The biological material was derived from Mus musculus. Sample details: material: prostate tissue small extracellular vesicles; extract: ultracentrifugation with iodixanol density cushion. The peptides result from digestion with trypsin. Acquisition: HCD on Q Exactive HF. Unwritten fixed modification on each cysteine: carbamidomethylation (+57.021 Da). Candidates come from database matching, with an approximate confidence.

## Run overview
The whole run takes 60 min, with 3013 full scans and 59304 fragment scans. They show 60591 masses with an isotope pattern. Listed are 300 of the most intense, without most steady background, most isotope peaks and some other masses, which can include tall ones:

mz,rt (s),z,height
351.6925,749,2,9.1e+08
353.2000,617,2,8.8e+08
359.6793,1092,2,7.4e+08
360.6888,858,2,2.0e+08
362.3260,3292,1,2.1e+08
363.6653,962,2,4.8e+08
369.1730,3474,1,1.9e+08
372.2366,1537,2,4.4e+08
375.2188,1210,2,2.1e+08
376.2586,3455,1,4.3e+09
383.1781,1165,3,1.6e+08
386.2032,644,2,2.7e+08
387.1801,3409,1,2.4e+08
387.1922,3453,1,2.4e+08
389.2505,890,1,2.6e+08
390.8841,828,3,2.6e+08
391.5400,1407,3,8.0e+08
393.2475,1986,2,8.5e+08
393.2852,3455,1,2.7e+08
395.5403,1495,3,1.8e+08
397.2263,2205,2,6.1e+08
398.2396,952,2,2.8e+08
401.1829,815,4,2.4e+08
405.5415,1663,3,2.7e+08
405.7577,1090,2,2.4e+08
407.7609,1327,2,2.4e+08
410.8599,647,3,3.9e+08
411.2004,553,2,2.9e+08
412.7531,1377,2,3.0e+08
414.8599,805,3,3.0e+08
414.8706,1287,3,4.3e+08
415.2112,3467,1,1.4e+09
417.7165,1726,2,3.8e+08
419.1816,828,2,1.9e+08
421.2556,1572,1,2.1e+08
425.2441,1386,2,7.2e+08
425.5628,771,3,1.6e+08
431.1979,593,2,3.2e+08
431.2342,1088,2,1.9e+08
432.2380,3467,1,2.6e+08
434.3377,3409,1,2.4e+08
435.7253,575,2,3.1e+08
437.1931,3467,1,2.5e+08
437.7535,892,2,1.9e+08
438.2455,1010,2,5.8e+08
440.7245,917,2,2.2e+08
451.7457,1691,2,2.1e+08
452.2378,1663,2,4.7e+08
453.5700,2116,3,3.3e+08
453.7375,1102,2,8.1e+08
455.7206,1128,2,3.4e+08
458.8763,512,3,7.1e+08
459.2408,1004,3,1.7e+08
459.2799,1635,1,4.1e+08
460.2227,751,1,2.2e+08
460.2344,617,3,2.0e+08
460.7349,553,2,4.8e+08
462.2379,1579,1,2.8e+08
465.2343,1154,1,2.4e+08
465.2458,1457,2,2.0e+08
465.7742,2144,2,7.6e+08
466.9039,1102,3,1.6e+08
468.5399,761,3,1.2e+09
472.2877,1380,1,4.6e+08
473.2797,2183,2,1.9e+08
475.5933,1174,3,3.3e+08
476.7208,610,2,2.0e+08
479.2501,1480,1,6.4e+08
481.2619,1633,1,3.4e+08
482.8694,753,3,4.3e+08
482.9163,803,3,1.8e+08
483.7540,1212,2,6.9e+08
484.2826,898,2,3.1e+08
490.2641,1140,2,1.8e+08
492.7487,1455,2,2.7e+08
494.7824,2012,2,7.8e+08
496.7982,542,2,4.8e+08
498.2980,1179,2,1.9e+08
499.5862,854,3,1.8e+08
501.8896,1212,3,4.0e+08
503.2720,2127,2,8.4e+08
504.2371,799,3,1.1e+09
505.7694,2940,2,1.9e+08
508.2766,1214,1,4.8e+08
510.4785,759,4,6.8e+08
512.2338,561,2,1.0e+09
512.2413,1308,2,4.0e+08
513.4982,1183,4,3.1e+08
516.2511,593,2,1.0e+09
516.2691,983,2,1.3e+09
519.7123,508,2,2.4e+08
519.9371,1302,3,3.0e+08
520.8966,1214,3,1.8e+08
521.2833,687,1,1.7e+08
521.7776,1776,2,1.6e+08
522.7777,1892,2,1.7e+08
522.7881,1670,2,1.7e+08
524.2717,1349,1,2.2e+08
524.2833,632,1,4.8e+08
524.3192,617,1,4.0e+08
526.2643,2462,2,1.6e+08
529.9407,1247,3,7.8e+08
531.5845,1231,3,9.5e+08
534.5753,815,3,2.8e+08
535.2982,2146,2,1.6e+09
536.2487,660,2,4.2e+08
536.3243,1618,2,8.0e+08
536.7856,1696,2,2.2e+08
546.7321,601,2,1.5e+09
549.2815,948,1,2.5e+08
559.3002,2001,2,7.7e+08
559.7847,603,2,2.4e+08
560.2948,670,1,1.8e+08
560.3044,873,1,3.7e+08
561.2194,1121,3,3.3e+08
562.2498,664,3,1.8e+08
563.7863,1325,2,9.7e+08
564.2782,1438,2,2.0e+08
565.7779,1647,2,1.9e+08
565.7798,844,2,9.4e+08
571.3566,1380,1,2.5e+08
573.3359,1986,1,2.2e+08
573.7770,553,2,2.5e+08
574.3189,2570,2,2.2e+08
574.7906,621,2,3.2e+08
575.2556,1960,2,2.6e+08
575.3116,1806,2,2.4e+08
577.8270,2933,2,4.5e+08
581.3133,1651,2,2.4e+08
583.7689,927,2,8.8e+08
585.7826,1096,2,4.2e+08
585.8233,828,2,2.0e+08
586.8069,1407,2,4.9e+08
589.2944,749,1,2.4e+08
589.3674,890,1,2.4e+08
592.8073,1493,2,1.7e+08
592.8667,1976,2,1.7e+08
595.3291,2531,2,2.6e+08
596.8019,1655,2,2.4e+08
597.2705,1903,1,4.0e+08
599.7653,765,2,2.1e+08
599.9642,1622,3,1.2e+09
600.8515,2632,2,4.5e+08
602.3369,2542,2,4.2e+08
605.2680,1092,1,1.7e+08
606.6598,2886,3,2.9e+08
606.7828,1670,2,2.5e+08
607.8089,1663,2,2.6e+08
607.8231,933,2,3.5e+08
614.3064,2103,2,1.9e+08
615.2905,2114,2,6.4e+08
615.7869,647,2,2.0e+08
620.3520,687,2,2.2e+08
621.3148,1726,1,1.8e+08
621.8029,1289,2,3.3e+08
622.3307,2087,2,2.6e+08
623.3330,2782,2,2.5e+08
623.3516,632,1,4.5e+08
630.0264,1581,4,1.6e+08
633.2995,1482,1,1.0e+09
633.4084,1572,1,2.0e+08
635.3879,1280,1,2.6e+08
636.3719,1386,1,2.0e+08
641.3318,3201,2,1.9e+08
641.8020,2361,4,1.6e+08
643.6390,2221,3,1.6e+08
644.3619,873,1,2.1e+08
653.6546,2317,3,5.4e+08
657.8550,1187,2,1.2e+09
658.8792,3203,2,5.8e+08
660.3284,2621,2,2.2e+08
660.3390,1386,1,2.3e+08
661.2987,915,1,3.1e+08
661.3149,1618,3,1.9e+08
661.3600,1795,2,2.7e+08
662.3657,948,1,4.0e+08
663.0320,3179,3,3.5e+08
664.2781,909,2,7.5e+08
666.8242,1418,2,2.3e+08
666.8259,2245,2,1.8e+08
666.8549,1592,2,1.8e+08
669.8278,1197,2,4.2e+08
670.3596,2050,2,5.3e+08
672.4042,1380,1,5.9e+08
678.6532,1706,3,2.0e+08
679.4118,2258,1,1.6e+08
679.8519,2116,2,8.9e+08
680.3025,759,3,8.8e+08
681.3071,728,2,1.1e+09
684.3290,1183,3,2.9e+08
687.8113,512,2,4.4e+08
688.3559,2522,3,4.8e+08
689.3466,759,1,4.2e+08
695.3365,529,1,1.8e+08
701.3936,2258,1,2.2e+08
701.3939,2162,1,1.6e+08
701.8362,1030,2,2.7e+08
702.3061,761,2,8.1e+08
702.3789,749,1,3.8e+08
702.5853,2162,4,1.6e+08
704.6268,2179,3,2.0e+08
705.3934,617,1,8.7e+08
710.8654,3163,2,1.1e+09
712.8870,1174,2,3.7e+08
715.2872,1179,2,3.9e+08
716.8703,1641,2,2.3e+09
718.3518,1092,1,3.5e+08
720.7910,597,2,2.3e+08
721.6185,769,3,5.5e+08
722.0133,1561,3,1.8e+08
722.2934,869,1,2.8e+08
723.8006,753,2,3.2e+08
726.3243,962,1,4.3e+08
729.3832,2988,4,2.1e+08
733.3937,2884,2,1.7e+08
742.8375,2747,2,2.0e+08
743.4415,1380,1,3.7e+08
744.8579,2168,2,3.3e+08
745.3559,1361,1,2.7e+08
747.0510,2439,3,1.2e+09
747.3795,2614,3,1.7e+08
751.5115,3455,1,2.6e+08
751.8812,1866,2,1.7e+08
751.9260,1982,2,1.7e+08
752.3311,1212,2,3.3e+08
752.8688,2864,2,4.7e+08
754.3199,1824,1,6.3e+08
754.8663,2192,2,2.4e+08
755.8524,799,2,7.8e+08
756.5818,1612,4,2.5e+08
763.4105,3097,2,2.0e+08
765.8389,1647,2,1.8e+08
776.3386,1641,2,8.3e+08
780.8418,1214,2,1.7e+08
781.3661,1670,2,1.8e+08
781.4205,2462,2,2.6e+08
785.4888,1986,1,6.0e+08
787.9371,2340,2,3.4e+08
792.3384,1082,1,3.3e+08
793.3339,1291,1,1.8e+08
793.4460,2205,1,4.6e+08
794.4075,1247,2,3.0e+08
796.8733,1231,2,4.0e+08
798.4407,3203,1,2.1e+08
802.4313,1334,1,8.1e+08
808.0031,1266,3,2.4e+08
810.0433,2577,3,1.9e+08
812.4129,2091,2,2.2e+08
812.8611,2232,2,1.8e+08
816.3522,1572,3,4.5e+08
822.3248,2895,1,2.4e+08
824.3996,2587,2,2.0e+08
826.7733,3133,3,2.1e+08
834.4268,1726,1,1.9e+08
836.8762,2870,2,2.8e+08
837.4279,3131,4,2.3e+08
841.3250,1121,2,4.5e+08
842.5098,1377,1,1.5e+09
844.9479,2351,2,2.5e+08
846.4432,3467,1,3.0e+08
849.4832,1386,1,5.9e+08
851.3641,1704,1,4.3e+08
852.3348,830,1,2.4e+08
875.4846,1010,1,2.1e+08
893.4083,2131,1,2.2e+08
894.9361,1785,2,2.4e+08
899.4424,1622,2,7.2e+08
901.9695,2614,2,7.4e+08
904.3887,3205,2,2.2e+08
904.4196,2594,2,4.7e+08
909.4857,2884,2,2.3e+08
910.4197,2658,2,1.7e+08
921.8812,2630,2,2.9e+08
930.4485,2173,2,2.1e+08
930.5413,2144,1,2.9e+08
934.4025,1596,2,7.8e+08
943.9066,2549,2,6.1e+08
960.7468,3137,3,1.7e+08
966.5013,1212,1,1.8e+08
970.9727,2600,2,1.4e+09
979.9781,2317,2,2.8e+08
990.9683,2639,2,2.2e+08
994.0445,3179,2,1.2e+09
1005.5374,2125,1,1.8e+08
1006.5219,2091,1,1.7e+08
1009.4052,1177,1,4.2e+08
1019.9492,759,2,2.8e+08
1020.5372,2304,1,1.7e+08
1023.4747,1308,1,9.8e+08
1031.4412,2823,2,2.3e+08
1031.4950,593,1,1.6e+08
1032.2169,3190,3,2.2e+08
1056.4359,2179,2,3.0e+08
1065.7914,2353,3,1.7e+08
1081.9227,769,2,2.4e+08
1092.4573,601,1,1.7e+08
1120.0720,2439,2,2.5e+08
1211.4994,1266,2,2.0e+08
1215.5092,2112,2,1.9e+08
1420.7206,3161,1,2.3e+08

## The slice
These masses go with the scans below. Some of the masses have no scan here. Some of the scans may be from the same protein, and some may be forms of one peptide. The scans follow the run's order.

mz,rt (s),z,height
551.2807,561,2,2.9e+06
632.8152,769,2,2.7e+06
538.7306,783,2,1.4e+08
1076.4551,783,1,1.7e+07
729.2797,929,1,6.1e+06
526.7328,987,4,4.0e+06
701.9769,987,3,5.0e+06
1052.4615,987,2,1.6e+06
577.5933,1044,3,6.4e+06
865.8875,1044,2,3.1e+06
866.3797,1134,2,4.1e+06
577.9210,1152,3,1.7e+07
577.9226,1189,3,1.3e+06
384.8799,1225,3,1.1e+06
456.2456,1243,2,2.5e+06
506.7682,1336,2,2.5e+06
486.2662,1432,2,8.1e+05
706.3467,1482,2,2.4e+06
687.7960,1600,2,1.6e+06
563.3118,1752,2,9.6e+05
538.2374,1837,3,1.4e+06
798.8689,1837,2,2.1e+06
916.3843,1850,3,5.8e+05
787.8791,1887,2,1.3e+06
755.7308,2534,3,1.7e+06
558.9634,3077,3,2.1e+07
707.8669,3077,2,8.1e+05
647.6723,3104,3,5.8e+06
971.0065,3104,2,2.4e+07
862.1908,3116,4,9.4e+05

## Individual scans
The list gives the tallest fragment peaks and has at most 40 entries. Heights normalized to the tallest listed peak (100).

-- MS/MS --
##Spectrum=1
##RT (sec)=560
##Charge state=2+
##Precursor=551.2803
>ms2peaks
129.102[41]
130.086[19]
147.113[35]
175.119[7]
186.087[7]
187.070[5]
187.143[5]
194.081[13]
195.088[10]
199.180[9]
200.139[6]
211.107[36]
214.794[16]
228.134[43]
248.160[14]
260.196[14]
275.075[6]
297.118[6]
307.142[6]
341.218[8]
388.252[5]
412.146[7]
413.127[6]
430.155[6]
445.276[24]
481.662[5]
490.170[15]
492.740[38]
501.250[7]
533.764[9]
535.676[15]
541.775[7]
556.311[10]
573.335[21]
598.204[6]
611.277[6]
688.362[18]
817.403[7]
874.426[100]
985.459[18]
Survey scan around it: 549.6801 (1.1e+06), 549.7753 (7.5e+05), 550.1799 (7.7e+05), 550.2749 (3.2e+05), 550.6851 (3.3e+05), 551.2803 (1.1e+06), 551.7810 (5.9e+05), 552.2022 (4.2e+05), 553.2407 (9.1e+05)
Interpreted peaks: 147.113 (y(1)), 260.196 (y(2)), 388.252 (y(3)), 445.276 (y(4)), 573.335 (y(5)), 688.362 (y(6)), 817.403 (y(7)), 874.426 (y(8)), 228.134 (b(2)), 129.102 (y(1)-H2O), 130.086 (y(1)-NH3), 556.311 (y(5)-NH3), 985.459 (y(9)-NH3), 492.740 (y(9)-H2O++), 211.107 (b(2)-NH3), 200.139 (a(2)), 186.087 (QG internal), 187.070 (GE internal), 430.155 (QGED internal)
Proposed peptide: VQGEDQGQLK, 99%

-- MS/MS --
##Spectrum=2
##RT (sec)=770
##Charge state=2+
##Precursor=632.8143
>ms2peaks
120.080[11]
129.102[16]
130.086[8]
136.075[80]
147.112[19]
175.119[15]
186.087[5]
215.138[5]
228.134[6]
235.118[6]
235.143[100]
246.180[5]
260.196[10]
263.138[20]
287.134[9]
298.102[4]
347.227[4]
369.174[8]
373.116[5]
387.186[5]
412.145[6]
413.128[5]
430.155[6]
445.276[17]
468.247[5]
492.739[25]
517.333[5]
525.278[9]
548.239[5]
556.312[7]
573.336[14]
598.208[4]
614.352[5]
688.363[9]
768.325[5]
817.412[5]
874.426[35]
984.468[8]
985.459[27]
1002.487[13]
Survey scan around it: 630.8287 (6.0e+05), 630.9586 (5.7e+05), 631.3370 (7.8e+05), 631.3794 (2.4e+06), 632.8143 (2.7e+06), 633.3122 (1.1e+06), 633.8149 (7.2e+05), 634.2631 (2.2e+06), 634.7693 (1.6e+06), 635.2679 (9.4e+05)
Against scan 1, this peptide measures about 163.07 Da heavier. Recurring here: scan 1's y(1), y(2), y(4), y(5), y(6), y(7) and y(8).
Interpreted peaks: 147.112 (y(1)), 260.196 (y(2)), 445.276 (y(4)), 573.336 (y(5)), 688.363 (y(6)), 817.412 (y(7)), 874.426 (y(8)), 1002.487 (y(9)), 263.138 (b(2)), 129.102 (y(1)-H2O), 130.086 (y(1)-NH3), 556.312 (y(5)-NH3), 984.468 (y(9)-H2O), 985.459 (y(9)-NH3), 492.739 (y(9)-H2O++), 235.143 (a(2)), 186.087 (QG internal), 228.134 (VQ internal), 430.155 (QGED internal), 136.075 (immonium Y)
Proposed peptide: YVQGEDQGQLK, 99%

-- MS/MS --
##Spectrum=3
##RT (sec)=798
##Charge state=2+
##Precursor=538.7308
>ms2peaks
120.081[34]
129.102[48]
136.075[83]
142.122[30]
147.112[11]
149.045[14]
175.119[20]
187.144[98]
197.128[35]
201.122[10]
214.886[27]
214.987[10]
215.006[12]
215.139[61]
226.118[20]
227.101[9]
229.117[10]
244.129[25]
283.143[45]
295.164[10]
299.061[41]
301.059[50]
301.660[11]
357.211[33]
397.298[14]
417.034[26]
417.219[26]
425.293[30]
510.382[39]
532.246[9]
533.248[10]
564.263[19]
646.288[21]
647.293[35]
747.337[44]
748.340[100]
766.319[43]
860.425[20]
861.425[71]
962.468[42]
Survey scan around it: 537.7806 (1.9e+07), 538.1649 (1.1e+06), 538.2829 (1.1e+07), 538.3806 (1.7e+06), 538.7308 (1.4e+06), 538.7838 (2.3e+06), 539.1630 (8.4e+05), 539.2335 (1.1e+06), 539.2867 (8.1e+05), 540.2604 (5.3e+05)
Interpreted peaks: 147.112 (y(1)), 564.263 (y(6)), 766.319 (y(8)), 129.102 (y(1)-H2O), 244.129 (y(2)-H2O), 283.143 (a(2)), 120.081 (immonium F), 136.075 (immonium Y)
Proposed peptide: YFSDTGGSDK, 90%

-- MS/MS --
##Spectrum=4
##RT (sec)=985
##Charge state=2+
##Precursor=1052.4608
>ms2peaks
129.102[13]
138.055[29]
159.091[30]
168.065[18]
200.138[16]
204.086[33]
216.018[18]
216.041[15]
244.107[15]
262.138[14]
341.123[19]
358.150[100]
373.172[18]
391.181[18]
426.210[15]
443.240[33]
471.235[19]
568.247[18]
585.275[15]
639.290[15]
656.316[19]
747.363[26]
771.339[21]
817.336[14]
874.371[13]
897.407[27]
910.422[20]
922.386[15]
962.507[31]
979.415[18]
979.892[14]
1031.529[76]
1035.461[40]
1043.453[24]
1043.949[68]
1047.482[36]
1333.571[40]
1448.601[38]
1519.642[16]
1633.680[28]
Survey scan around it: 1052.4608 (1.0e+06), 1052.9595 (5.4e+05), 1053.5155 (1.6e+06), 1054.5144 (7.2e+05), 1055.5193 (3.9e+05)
Interpreted peaks: 262.138 (y(2)), 391.181 (y(3)), 747.363 (y(6)), 910.422 (y(7)), 1047.482 (y(8)), 1333.571 (y(11)), 1448.601 (y(12)), 1519.642 (y(13)), 1633.680 (y(14)), 817.336 (y(14)++), 244.107 (b(2)), 358.150 (b(3)), 471.235 (b(4)), 585.275 (b(5)), 656.316 (b(6)), 771.339 (b(7)), 129.102 (y(1)-H2O), 373.172 (y(3)-H2O), 922.386 (y(16)-NH3++), 341.123 (b(3)-NH3), 568.247 (b(5)-NH3), 639.290 (b(6)-NH3), 443.240 (a(4)), 1043.453 (precursor-H2O++), 1043.949 (precursor-NH3++), 159.091 (immonium W)
Proposed peptide: WGNINAN(+0.98)GNDHYNNKEDK, 99%

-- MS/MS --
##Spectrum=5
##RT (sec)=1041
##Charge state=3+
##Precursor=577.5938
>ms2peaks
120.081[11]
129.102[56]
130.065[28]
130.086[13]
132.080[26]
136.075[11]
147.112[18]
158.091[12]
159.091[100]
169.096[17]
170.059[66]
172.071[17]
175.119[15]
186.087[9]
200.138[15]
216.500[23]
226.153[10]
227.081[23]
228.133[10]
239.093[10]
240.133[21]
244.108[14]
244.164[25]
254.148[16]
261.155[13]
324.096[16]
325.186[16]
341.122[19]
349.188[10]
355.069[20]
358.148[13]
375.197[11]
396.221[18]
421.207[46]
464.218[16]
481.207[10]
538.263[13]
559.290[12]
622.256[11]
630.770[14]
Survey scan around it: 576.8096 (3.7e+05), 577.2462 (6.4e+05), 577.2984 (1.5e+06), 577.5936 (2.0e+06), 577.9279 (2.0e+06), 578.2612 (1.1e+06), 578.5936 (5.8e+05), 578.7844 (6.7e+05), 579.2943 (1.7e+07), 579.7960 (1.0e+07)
Compared with scan 4, the neutral mass is about 373.15 Da lighter. Shared peaks include scan 4's b(2) and b(3). Shifted by that mass, divided by the ion's charge: that scan's y(14)++ to 630.770 (y(11)++ here).
Interpreted peaks: 147.112 (y(1)), 261.155 (y(2)), 375.197 (y(3)), 538.263 (y(4)), 481.207 (y(8)++), 630.770 (y(11)++), 244.108 (b(2)), 358.148 (b(3)), 129.102 (y(1)-H2O), 130.086 (y(1)-NH3), 622.256 (y(11)-NH3++), 341.122 (b(3)-NH3), 136.075 (immonium Y), 159.091 (immonium W)
Proposed peptide: WGNINANGNDHYNNK, 99%

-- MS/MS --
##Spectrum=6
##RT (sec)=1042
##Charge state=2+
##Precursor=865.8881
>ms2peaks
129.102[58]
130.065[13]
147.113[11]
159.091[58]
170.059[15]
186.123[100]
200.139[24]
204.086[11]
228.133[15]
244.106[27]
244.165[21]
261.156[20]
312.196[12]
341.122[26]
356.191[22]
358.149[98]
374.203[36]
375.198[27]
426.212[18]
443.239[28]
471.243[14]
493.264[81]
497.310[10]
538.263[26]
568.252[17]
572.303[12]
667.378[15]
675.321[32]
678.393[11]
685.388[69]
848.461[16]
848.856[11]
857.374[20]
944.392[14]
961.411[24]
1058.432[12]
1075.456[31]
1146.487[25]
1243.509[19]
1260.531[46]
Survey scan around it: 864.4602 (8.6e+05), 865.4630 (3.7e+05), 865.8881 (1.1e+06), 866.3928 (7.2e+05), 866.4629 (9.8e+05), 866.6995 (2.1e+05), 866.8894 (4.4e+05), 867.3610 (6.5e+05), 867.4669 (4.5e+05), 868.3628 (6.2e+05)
Same neutral mass as scan 5, at another charge and at about the same time. The peaks in common include scan 5's b(2), b(3), y(1), y(2), y(3) and y(4).
Interpreted peaks: 147.113 (y(1)), 261.156 (y(2)), 375.198 (y(3)), 538.263 (y(4)), 675.321 (y(5)), 961.411 (y(8)), 1075.456 (y(9)), 1146.487 (y(10)), 1260.531 (y(11)), 244.106 (b(2)), 358.149 (b(3)), 129.102 (y(1)-H2O), 944.392 (y(8)-NH3), 1058.432 (y(9)-NH3), 1243.509 (y(11)-NH3), 341.122 (b(3)-NH3), 568.252 (b(5)-NH3), 857.374 (precursor-NH3++), 200.139 (NI-CO internal), 228.133 (NI internal), 159.091 (immonium W)
Proposed peptide: WGNINANGNDHYNNK, 99%

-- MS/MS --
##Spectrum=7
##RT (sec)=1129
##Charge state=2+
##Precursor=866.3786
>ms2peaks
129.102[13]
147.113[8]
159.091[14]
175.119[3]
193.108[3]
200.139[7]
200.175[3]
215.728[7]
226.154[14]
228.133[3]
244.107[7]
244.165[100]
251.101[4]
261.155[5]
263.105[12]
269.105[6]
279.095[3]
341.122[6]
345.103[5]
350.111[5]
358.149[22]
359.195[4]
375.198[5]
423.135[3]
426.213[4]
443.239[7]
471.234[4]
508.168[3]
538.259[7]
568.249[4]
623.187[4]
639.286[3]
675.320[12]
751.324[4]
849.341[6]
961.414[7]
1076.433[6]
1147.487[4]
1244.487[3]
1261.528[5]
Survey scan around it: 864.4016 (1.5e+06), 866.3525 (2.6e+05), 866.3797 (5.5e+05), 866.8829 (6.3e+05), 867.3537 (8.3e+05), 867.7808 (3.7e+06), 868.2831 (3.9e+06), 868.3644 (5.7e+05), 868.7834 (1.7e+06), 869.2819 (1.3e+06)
Compared with scan 6, this peptide measures about 0.98 Da heavier. Shared peaks include scan 6's b(2), b(3), y(1), y(2), y(3), y(4), y(5) and y(8). Moved by the same mass: that scan's y(9) to 1076.433, y(10) to 1147.487, y(11) to 1261.528.
Interpreted peaks: 147.113 (y(1)), 261.155 (y(2)), 375.198 (y(3)), 538.259 (y(4)), 675.320 (y(5)), 961.414 (y(8)), 1076.433 (y(9)), 1147.487 (y(10)), 1261.528 (y(11)), 244.107 (b(2)), 358.149 (b(3)), 471.234 (b(4)), 129.102 (y(1)-H2O), 1244.487 (y(11)-NH3), 341.122 (b(3)-NH3), 568.249 (b(5)-NH3), 639.286 (b(6)-NH3), 443.239 (a(4)), 159.091 (immonium W)
Proposed peptide: WGNINAN(+0.98)GNDHYNNK, 98%

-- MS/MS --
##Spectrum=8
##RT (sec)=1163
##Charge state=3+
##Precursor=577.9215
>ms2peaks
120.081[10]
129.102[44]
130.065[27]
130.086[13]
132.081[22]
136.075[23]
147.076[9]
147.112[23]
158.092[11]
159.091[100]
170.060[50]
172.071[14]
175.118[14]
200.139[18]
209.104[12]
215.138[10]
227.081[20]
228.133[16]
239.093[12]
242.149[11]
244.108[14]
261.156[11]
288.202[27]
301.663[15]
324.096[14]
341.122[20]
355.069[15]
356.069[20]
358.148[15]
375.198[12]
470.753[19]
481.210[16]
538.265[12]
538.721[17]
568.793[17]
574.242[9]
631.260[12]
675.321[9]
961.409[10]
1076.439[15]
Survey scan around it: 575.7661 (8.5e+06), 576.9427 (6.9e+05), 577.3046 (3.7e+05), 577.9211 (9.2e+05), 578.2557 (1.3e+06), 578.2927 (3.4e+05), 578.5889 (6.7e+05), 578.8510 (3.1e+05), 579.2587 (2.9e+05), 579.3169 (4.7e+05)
The same neutral mass as scan 7, in a different charge state. Recurring here: scan 7's b(3), y(1), y(2), y(3), y(4), y(5), y(8) and y(9).
Interpreted peaks: 147.112 (y(1)), 261.156 (y(2)), 375.198 (y(3)), 538.265 (y(4)), 675.321 (y(5)), 961.409 (y(8)), 481.210 (y(8)++), 1076.439 (y(9)), 538.721 (y(9)++), 574.242 (y(10)++), 631.260 (y(11)++), 244.108 (b(2)), 358.148 (b(3)), 129.102 (y(1)-H2O), 130.086 (y(1)-NH3), 341.122 (b(3)-NH3), 172.071 (GN internal), 200.139 (NI-CO internal), 228.133 (NI internal), 136.075 (immonium Y), 159.091 (immonium W)
Proposed peptide: WGNINAN(+0.98)GNDHYNNK, 99%

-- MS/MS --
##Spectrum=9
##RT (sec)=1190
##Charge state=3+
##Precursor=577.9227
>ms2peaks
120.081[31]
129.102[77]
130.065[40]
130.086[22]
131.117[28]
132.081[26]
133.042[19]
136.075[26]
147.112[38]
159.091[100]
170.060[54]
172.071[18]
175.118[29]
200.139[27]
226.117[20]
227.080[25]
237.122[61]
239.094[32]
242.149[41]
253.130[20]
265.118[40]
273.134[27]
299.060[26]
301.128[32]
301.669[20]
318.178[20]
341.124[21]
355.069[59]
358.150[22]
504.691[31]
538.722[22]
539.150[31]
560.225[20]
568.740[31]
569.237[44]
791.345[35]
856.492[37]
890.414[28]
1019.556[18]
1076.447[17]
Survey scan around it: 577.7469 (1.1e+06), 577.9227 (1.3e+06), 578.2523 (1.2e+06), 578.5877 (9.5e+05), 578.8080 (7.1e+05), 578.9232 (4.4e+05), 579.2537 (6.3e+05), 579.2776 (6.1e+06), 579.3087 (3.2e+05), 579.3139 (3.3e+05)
Interpreted peaks: 147.112 (y(1)), 1076.447 (y(9)), 538.722 (y(9)++), 358.150 (b(3)), 129.102 (y(1)-H2O), 130.086 (y(1)-NH3), 341.124 (b(3)-NH3), 136.075 (immonium Y), 159.091 (immonium W)
Proposed peptide: WGNINANGNDHYNN(+0.98)K, 35% / WGNINAN(+0.98)GNDHYNNK, 25% / WGNINANGN(+0.98)DHYNNK, 5% / something else, 35%

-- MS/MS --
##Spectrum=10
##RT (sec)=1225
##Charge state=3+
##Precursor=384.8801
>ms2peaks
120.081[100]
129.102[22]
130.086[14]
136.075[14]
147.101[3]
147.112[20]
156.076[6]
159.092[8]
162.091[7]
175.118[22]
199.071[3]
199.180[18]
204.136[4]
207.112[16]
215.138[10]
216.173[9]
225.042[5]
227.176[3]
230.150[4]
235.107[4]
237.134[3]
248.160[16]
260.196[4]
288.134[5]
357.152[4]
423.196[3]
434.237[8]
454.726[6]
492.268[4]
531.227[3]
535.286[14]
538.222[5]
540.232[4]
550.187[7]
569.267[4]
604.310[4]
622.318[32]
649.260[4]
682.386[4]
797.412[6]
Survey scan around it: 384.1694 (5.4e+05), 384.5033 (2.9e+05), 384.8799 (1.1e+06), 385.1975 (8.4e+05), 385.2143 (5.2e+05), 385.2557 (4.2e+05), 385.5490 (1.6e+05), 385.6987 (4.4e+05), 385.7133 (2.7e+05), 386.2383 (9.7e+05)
Interpreted peaks: 147.112 (y(1)), 260.196 (y(2)), 682.386 (y(6)), 797.412 (y(7)), 227.176 (b(2)), 129.102 (y(1)-H2O), 130.086 (y(1)-NH3), 454.726 (y(8)-H2O++), 199.180 (a(2))
Proposed peptide: LLEDGEHVIK, 99%

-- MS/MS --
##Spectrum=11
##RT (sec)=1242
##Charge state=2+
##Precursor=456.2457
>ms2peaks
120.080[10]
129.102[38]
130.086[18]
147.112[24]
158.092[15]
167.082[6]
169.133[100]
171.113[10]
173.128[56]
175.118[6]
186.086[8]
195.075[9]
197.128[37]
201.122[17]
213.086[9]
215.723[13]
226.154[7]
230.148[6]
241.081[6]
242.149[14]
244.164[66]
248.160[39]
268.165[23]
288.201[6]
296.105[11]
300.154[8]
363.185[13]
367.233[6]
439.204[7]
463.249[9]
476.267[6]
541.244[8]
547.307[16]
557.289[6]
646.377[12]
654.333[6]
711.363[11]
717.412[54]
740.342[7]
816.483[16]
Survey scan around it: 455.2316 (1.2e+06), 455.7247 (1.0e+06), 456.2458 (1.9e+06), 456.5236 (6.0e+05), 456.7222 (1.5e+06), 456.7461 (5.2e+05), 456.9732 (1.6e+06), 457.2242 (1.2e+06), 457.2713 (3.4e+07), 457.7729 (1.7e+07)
Interpreted peaks: 147.112 (y(1)), 463.249 (y(4)), 711.363 (y(6)), 201.122 (b(2)), 129.102 (y(1)-H2O), 130.086 (y(1)-NH3), 173.128 (a(2)), 120.080 (immonium F)
Proposed peptide: SLTFTTNK, 30% / something else, 70%

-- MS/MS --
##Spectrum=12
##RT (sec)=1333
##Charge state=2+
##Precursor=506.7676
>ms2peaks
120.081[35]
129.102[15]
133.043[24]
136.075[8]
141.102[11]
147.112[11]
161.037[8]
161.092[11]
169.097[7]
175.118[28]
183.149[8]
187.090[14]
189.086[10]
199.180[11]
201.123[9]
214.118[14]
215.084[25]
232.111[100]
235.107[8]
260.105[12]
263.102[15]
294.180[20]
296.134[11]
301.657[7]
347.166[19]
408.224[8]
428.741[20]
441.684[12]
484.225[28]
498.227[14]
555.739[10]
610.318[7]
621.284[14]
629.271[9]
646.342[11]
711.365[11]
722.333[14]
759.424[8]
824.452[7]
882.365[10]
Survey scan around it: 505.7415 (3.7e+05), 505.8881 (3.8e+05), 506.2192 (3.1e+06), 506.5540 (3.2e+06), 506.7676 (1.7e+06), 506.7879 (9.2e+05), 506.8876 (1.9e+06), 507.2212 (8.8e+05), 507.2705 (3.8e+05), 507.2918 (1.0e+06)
Interpreted peaks: 147.112 (y(1)), 610.318 (y(5)), 711.365 (y(6)), 824.452 (y(7)), 189.086 (b(2)), 129.102 (y(1)-H2O), 161.092 (a(2)), 120.081 (immonium F)
Proposed peptide: TSLTFTTNK, 80% / something else, 20%

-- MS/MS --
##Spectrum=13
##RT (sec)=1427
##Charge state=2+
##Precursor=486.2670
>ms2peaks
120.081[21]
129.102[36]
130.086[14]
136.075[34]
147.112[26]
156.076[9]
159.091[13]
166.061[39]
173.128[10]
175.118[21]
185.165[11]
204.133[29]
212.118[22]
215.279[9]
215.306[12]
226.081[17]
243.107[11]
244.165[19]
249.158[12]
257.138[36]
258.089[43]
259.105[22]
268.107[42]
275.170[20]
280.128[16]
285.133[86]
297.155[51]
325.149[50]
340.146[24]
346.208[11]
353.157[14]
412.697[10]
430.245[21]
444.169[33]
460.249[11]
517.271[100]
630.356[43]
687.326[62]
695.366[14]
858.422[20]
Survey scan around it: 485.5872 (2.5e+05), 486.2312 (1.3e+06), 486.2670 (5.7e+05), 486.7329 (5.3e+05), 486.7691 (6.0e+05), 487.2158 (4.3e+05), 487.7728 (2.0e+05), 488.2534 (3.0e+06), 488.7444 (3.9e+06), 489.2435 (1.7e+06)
Interpreted peaks: 147.112 (y(1)), 204.133 (y(2)), 275.170 (y(3)), 346.208 (y(4)), 460.249 (y(5)), 517.271 (y(6)), 630.356 (y(7)), 243.107 (b(2)), 129.102 (y(1)-H2O), 130.086 (y(1)-NH3), 226.081 (b(2)-NH3), 325.149 (b(3)-NH3)
Proposed peptide: QNVLGNAAGK, 99%

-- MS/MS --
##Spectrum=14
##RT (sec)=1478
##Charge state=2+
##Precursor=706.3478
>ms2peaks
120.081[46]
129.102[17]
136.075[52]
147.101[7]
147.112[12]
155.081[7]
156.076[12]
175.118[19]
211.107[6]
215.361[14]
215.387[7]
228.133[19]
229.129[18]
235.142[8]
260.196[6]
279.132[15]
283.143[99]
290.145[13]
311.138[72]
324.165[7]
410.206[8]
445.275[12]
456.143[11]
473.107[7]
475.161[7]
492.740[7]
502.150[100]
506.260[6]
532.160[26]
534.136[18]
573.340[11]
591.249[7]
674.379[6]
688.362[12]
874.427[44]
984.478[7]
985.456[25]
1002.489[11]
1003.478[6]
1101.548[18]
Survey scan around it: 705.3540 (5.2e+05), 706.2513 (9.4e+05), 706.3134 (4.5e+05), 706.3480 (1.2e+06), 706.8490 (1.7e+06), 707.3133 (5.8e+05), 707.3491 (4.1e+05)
Against scan 2, this peptide measures about 147.07 Da heavier. Shared peaks include scan 2's y(1), y(2), y(4), y(6), y(8) and y(9). Moved by the same mass: that scan's b(2) to 410.206 (b(3) here).
Interpreted peaks: 147.112 (y(1)), 260.196 (y(2)), 445.275 (y(4)), 688.362 (y(6)), 874.427 (y(8)), 1002.489 (y(9)), 1101.548 (y(10)), 311.138 (b(2)), 410.206 (b(3)), 129.102 (y(1)-H2O), 984.478 (y(9)-H2O), 985.456 (y(9)-NH3), 492.740 (y(9)-H2O++), 283.143 (a(2)), 228.133 (VQ internal), 120.081 (immonium F), 136.075 (immonium Y)
Proposed peptide: FYVQGEDQGQLK, 99%

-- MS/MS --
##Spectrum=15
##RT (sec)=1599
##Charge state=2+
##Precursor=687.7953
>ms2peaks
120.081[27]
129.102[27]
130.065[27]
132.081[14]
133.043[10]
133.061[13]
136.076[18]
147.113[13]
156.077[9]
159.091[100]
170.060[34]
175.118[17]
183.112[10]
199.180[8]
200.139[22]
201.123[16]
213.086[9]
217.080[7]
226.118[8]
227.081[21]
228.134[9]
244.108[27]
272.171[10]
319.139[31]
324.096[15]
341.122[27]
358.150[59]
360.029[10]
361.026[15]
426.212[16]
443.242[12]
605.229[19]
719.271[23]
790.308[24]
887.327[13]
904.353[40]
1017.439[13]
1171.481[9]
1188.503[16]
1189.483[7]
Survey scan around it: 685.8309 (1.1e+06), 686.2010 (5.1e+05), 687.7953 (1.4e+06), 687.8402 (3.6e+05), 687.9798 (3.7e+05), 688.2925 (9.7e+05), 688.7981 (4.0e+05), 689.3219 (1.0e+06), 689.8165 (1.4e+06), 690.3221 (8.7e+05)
Relative to scan 6, this peptide measures about 356.19 Da lighter. Shared peaks include that scan's b(2) and b(3). Shifted by that mass: that scan's y(5) to 319.139 (y(2) here), y(8) to 605.229 (y(5) here), y(9) to 719.271 (y(6) here), y(10) to 790.308 (y(7) here), y(11) to 904.353 (y(8) here).
Interpreted peaks: 319.139 (y(2)), 605.229 (y(5)), 719.271 (y(6)), 790.308 (y(7)), 904.353 (y(8)), 1017.439 (y(9)), 1188.503 (y(11)), 244.108 (b(2)), 358.150 (b(3)), 887.327 (y(8)-NH3), 1171.481 (y(11)-NH3), 341.122 (b(3)-NH3), 200.139 (NI-CO internal), 228.134 (NI internal), 136.076 (immonium Y), 159.091 (immonium W)
Proposed peptide: WGNINANGNDHY, 99%

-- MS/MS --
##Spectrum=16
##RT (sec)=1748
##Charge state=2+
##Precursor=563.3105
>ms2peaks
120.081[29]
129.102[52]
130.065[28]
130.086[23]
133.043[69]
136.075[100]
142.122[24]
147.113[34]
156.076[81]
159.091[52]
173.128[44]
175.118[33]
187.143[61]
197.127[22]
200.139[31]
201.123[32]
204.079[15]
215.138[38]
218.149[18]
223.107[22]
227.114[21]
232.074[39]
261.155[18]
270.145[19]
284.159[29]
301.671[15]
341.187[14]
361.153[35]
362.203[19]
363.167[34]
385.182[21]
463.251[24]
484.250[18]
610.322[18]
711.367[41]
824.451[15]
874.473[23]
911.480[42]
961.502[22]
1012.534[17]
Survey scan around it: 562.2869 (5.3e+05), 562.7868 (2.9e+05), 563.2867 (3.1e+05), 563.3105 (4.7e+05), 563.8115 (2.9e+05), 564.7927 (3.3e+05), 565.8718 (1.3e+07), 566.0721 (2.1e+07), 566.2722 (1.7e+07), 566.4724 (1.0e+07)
Interpreted peaks: 147.113 (y(1)), 261.155 (y(2)), 362.203 (y(3)), 463.251 (y(4)), 610.322 (y(5)), 711.367 (y(6)), 824.451 (y(7)), 911.480 (y(8)), 1012.534 (y(9)), 215.138 (b(2)), 129.102 (y(1)-H2O), 130.086 (y(1)-NH3), 197.127 (b(2)-H2O), 284.159 (b(3)-H2O), 961.502 (b(9)-H2O), 187.143 (a(2)), 120.081 (immonium F)
Proposed peptide: LTSLTFTTNK, 99%

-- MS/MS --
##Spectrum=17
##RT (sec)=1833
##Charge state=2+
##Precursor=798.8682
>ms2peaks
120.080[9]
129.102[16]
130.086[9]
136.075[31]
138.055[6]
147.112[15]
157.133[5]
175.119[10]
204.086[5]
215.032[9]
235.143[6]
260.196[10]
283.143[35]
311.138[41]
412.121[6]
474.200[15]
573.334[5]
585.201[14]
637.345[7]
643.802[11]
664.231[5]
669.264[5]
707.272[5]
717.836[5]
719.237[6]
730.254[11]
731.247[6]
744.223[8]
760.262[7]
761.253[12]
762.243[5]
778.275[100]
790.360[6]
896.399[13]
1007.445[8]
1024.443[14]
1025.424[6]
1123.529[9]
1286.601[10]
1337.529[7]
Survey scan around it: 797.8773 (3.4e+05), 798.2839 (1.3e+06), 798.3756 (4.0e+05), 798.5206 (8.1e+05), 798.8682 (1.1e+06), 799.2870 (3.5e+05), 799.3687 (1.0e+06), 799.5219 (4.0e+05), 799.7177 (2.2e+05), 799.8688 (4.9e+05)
Against scan 14, this peptide measures about 185.04 Da heavier. Shared peaks include that scan's y(1) and y(2). Moved by the same mass: that scan's y(10) to 1286.601 (y(11) here).
Interpreted peaks: 147.112 (y(1)), 260.196 (y(2)), 573.334 (y(5)), 896.399 (y(8)), 1123.529 (y(10)), 1286.601 (y(11)), 643.802 (y(11)++), 311.138 (b(2)), 474.200 (b(3)), 1337.529 (b(11)), 129.102 (y(1)-H2O), 130.086 (y(1)-NH3), 1007.445 (y(9)-NH3), 283.143 (a(2)), 790.360 (precursor-NH3++), 120.080 (immonium F), 136.075 (immonium Y)
Proposed peptide: YFYVQGEDQGQLK, carrying a sodium ion in place of a proton (+21.982 Da) at an undetermined site, 90%

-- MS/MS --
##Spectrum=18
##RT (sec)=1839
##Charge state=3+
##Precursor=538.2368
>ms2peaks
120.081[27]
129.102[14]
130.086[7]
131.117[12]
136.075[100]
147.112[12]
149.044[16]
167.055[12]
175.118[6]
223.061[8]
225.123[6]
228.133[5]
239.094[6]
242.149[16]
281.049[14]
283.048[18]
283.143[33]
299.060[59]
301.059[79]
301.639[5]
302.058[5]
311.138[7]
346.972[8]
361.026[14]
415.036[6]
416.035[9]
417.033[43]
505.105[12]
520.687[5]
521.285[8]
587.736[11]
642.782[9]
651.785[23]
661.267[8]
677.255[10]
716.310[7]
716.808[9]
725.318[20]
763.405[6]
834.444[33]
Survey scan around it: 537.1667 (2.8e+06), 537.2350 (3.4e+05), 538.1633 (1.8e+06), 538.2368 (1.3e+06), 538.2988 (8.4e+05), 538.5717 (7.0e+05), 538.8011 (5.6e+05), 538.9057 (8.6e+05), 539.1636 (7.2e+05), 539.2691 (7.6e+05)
Interpreted peaks: 147.112 (y(1)), 651.785 (y(11)++), 725.318 (y(12)++), 311.138 (b(2)), 129.102 (y(1)-H2O), 130.086 (y(1)-NH3), 642.782 (y(11)-H2O++), 716.310 (y(12)-H2O++), 716.808 (y(12)-NH3++), 283.143 (a(2)), 120.081 (immonium F), 136.075 (immonium Y)
Proposed peptide: YFYVQGEDQGQLK and a calcium ion in place of two protons (+37.947 Da), position not fixed by the fragments, 35% / something else, 65%

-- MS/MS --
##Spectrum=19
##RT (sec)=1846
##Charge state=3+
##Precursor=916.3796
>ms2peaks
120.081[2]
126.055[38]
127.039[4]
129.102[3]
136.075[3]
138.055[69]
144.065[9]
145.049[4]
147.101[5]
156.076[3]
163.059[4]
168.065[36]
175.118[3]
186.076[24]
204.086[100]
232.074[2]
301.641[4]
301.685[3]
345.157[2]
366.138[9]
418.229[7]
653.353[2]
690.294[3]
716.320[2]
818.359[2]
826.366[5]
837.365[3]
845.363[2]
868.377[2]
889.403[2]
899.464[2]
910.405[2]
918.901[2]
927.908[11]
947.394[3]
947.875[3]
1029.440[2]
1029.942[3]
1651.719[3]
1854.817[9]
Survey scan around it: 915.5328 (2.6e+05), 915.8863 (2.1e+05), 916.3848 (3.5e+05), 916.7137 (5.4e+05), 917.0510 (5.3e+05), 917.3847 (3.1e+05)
Interpreted peaks: no assignments
Proposed peptide: no confident match

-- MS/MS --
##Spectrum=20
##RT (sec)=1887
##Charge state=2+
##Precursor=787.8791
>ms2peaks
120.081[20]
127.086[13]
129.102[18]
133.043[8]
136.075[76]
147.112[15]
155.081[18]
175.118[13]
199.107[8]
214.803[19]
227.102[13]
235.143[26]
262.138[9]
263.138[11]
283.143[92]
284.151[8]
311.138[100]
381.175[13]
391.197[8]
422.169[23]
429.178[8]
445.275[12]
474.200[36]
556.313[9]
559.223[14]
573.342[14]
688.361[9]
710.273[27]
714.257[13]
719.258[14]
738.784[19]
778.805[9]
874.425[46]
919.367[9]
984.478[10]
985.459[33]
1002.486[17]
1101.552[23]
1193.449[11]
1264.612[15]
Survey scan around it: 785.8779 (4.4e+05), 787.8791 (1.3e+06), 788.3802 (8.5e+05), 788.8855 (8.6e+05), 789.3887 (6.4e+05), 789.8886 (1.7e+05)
Against scan 17, the neutral mass is about 21.98 Da lighter. The peaks in common include that scan's b(2), b(3) and y(1). Shifted by that mass: scan 17's y(8) to 874.425, y(10) to 1101.552, y(11) to 1264.612.
Interpreted peaks: 147.112 (y(1)), 445.275 (y(4)), 688.361 (y(6)), 874.425 (y(8)), 1002.486 (y(9)), 1101.552 (y(10)), 1264.612 (y(11)), 311.138 (b(2)), 474.200 (b(3)), 129.102 (y(1)-H2O), 556.313 (y(5)-NH3), 984.478 (y(9)-H2O), 985.459 (y(9)-NH3), 283.143 (a(2)), 235.143 (YV-CO internal), 263.138 (YV internal), 391.197 (YVQ internal), 120.081 (immonium F), 136.075 (immonium Y)
Proposed peptide: YFYVQGEDQGQLK, 99%

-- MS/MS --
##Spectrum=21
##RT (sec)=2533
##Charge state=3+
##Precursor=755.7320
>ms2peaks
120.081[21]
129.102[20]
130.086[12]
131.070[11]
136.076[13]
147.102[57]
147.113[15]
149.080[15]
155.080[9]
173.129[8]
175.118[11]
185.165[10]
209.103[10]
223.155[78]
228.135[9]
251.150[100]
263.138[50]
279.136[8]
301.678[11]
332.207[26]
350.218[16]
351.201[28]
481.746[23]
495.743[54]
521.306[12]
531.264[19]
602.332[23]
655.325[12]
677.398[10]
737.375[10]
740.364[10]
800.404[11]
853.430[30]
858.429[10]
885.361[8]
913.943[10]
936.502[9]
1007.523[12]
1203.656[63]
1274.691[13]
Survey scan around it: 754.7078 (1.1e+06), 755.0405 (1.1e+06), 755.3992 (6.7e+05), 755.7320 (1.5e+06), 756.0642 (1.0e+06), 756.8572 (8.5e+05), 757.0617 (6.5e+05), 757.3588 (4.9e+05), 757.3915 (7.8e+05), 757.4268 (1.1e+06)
Interpreted peaks: 147.113 (y(1)), 351.201 (y(3)), 521.306 (y(5)), 677.398 (y(6)), 936.502 (y(8)), 1203.656 (y(11)), 602.332 (y(11)++), 1274.691 (y(12)), 800.404 (y(15)++), 1007.523 (y(19)++), 251.150 (b(2)), 350.218 (b(3)), 853.430 (b(8)), 495.743 (b(9)++), 531.264 (b(10)++), 129.102 (y(1)-H2O), 130.086 (y(1)-NH3), 332.207 (b(3)-H2O), 223.155 (a(2)), 155.080 (PG internal), 209.103 (HA internal), 228.135 (GIG internal), 120.081 (immonium F)
Proposed peptide: HLVTVN(+0.98)GMHAPGLCVRGIGFK with an M+1 precursor, 90%

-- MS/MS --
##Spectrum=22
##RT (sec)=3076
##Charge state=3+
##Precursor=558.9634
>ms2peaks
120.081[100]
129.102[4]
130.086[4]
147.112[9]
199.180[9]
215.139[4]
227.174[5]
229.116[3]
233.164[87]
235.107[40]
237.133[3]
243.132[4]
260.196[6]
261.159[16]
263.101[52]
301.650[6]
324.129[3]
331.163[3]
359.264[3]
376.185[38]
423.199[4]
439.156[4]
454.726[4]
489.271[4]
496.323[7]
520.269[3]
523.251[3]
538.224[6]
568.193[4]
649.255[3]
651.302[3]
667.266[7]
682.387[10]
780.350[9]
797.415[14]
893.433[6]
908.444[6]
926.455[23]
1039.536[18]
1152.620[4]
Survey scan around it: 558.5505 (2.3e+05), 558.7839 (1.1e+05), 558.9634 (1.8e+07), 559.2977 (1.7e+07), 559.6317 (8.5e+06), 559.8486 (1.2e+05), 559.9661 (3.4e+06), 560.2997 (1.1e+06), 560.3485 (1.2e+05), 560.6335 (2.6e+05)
Relative to scan 10, this peptide measures about 522.25 Da heavier. Shared peaks include scan 10's y(1), y(2), y(6) and y(7).
Interpreted peaks: 147.112 (y(1)), 260.196 (y(2)), 359.264 (y(3)), 496.323 (y(4)), 682.387 (y(6)), 797.415 (y(7)), 926.455 (y(8)), 1039.536 (y(9)), 520.269 (y(9)++), 1152.620 (y(10)), 261.159 (b(2)), 376.185 (b(3)), 523.251 (b(4)), 129.102 (y(1)-H2O), 130.086 (y(1)-NH3), 908.444 (y(8)-H2O), 454.726 (y(8)-H2O++), 233.164 (a(2)), 199.180 (LL-CO internal), 215.139 (LE-CO internal), 227.174 (LL internal), 229.116 (ID internal), 235.107 (DF-CO internal), 237.133 (HV internal), 243.132 (LE internal), 263.101 (DF internal), 324.129 (GEH internal), 423.199 (GEHV internal), 439.156 (DGEH internal), 489.271 (IDFL internal), 120.081 (immonium F)
Proposed peptide: FIDFLLEDGEHVIK, 99%

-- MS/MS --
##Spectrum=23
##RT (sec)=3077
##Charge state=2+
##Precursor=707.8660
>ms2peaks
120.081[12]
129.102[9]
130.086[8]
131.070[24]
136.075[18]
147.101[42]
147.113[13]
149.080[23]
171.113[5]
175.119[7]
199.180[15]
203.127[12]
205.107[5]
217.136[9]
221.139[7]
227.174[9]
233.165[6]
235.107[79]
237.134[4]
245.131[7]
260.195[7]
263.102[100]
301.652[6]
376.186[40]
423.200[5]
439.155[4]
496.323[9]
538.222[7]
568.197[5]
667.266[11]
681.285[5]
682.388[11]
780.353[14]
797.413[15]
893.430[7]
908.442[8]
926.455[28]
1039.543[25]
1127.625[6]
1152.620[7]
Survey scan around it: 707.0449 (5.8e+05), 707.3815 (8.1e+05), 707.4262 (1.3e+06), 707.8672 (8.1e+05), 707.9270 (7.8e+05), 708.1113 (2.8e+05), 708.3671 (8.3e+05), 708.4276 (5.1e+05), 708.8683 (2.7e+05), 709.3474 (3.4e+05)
Compared with scan 22, this peptide measures about 260.15 Da lighter. The two peak together, so the shorter may have broken off the longer in the ion source. Shared peaks include scan 22's y(1), y(2), y(4), y(6), y(7), y(8), y(9) and y(10). Moved by the same mass: that scan's b(4) to 263.102 (b(2) here).
Interpreted peaks: 147.113 (y(1)), 260.195 (y(2)), 496.323 (y(4)), 682.388 (y(6)), 797.413 (y(7)), 926.455 (y(8)), 1039.543 (y(9)), 1152.620 (y(10)), 263.102 (b(2)), 376.186 (b(3)), 129.102 (y(1)-H2O), 130.086 (y(1)-NH3), 908.442 (y(8)-H2O), 235.107 (a(2)), 199.180 (LL-CO internal), 227.174 (LL internal), 237.134 (HV internal), 423.200 (GEHV internal), 439.155 (DGEH internal), 120.081 (immonium F)
Proposed peptide: DFLLEDGEHVIK, 99%

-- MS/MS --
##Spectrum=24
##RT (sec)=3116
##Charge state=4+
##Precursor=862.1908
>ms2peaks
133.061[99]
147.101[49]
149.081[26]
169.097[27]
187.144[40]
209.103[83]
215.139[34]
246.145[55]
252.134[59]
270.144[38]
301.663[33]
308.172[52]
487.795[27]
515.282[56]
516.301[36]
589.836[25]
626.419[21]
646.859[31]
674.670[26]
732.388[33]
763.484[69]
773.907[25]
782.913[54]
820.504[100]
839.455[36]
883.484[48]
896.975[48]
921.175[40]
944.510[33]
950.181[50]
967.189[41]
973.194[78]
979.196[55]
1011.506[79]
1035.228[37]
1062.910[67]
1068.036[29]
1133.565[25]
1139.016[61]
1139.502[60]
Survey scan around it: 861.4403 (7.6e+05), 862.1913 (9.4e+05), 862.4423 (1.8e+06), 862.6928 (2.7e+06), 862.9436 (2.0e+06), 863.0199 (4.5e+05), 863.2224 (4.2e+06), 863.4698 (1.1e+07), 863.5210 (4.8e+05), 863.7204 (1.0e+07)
Interpreted peaks: no assignments
Proposed peptide: unidentified

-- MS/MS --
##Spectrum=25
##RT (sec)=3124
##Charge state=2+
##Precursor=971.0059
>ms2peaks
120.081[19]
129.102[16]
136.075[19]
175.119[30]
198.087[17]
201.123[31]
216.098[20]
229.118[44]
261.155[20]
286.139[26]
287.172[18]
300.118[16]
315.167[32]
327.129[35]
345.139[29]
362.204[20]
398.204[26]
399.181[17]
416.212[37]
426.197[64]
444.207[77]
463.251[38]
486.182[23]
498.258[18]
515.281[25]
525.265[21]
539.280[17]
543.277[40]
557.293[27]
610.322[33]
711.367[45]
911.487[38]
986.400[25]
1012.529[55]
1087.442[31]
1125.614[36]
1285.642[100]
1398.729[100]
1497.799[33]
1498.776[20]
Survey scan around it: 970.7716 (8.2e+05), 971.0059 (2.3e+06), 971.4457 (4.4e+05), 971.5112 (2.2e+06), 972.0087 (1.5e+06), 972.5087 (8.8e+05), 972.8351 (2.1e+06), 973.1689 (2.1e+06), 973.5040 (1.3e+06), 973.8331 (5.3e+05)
Against scan 16, the neutral mass is about 815.39 Da heavier. Shared peaks include scan 16's y(2), y(3), y(4), y(5), y(6), y(8) and y(9).
Interpreted peaks: 261.155 (y(2)), 362.204 (y(3)), 463.251 (y(4)), 610.322 (y(5)), 711.367 (y(6)), 911.487 (y(8)), 1012.529 (y(9)), 1125.614 (y(10)), 1285.642 (y(11)), 1398.729 (y(12)), 1497.799 (y(13)), 229.118 (b(2)), 286.139 (b(3)), 444.207 (b(5)), 543.277 (b(6)), 129.102 (y(1)-H2O), 498.258 (y(9)-NH3++), 426.197 (b(5)-H2O), 525.265 (b(6)-H2O), 201.123 (a(2)), 416.212 (a(5)), 515.281 (a(6)), 198.087 (TN-H2O internal), 216.098 (TN internal), 315.167 (GSAV internal), 345.139 (EGSA internal), 120.081 (immonium F)
Proposed peptide: VEGSAVICLTSLTFTTNK, 99%

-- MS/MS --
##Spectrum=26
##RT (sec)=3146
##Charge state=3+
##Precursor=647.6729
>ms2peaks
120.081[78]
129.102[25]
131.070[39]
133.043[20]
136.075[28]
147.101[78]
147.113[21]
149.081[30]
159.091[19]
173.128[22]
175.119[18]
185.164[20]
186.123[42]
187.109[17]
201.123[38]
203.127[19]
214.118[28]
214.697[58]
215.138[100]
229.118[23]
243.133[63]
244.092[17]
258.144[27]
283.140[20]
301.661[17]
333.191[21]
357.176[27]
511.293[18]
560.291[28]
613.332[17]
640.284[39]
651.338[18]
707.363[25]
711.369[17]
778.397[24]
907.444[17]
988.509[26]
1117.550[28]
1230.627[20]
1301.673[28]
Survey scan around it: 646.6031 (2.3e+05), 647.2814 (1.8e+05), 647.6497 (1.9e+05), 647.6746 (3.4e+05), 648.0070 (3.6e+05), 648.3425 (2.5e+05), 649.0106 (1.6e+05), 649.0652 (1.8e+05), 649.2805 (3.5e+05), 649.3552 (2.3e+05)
Interpreted peaks: 147.113 (y(1)), 711.369 (y(6)), 229.118 (b(2)), 1117.550 (b(11)), 1230.627 (b(12)), 129.102 (y(1)-H2O), 201.123 (a(2)), 258.144 (a(3)), 120.081 (immonium F), 133.043 (immonium C(cam))
Proposed peptide: VEGSAVICLTSLTFTTNK, 60% / something else, 40%

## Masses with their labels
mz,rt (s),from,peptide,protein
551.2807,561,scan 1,VQGEDQGQLK,Sbp
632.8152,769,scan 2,YVQGEDQGQLK,Sbp
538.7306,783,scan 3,YFSDTGGSDK,Sbp
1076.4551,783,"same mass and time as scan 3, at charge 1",YFSDTGGSDK,Sbp
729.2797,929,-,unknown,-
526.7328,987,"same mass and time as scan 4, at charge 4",WGNINAN(+0.98)GNDHYNNKEDK,Sbp
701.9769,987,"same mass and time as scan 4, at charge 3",WGNINAN(+0.98)GNDHYNNKEDK,Sbp
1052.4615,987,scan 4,WGNINAN(+0.98)GNDHYNNKEDK,Sbp
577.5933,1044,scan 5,WGNINANGNDHYNNK,Sbp
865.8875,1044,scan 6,WGNINANGNDHYNNK,Sbp
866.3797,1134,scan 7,WGNINAN(+0.98)GNDHYNNK,Sbp
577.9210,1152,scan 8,WGNINAN(+0.98)GNDHYNNK,Sbp
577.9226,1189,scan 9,WGNINANGNDHYNN(+0.98)K (only a guess),"Sbp, if the peptide is right"
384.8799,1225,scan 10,LLEDGEHVIK,Sbp
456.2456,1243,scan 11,SLTFTTNK (only a guess),"Sbp, if the peptide is right"
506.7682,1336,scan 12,TSLTFTTNK (uncertain),"Sbp, if the peptide is right"
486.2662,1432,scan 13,QNVLGNAAGK,Sbp
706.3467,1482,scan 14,FYVQGEDQGQLK,Sbp
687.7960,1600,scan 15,WGNINANGNDHY,Sbp
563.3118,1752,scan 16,LTSLTFTTNK,Sbp
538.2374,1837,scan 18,"YFYVQGEDQGQLK, carrying a calcium ion in place of two protons (+37.947 Da) at an undetermined site (only a guess)","Sbp, if the peptide is right"
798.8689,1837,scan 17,YFYVQGEDQGQLK with a sodium ion in place of a proton (+21.982 Da); the site is not settled,Sbp
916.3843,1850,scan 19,unknown,-
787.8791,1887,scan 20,YFYVQGEDQGQLK,Sbp
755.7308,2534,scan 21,HLVTVN(+0.98)GMHAPGLCVRGIGFK with an M+1 precursor,Sbp
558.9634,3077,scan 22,FIDFLLEDGEHVIK,Sbp
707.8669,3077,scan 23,DFLLEDGEHVIK,Sbp
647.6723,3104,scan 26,VEGSAVICLTSLTFTTNK (uncertain),"Sbp, if the peptide is right"
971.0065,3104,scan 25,VEGSAVICLTSLTFTTNK,Sbp
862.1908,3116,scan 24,unknown,-

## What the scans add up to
- Scans 1, 2, 3, 4, 5, 6, 7, 8, 10, 13, 14, 15, 16, 17, 20, 21, 22, 23 and 25: 15 peptides of Prostatic spermine-binding protein (Sbp, P15501). These scans cover residues 18-40, 74-105 and 118-166 of its 199 residues. Scans 9, 11, 12, 18 and 26 may belong here too.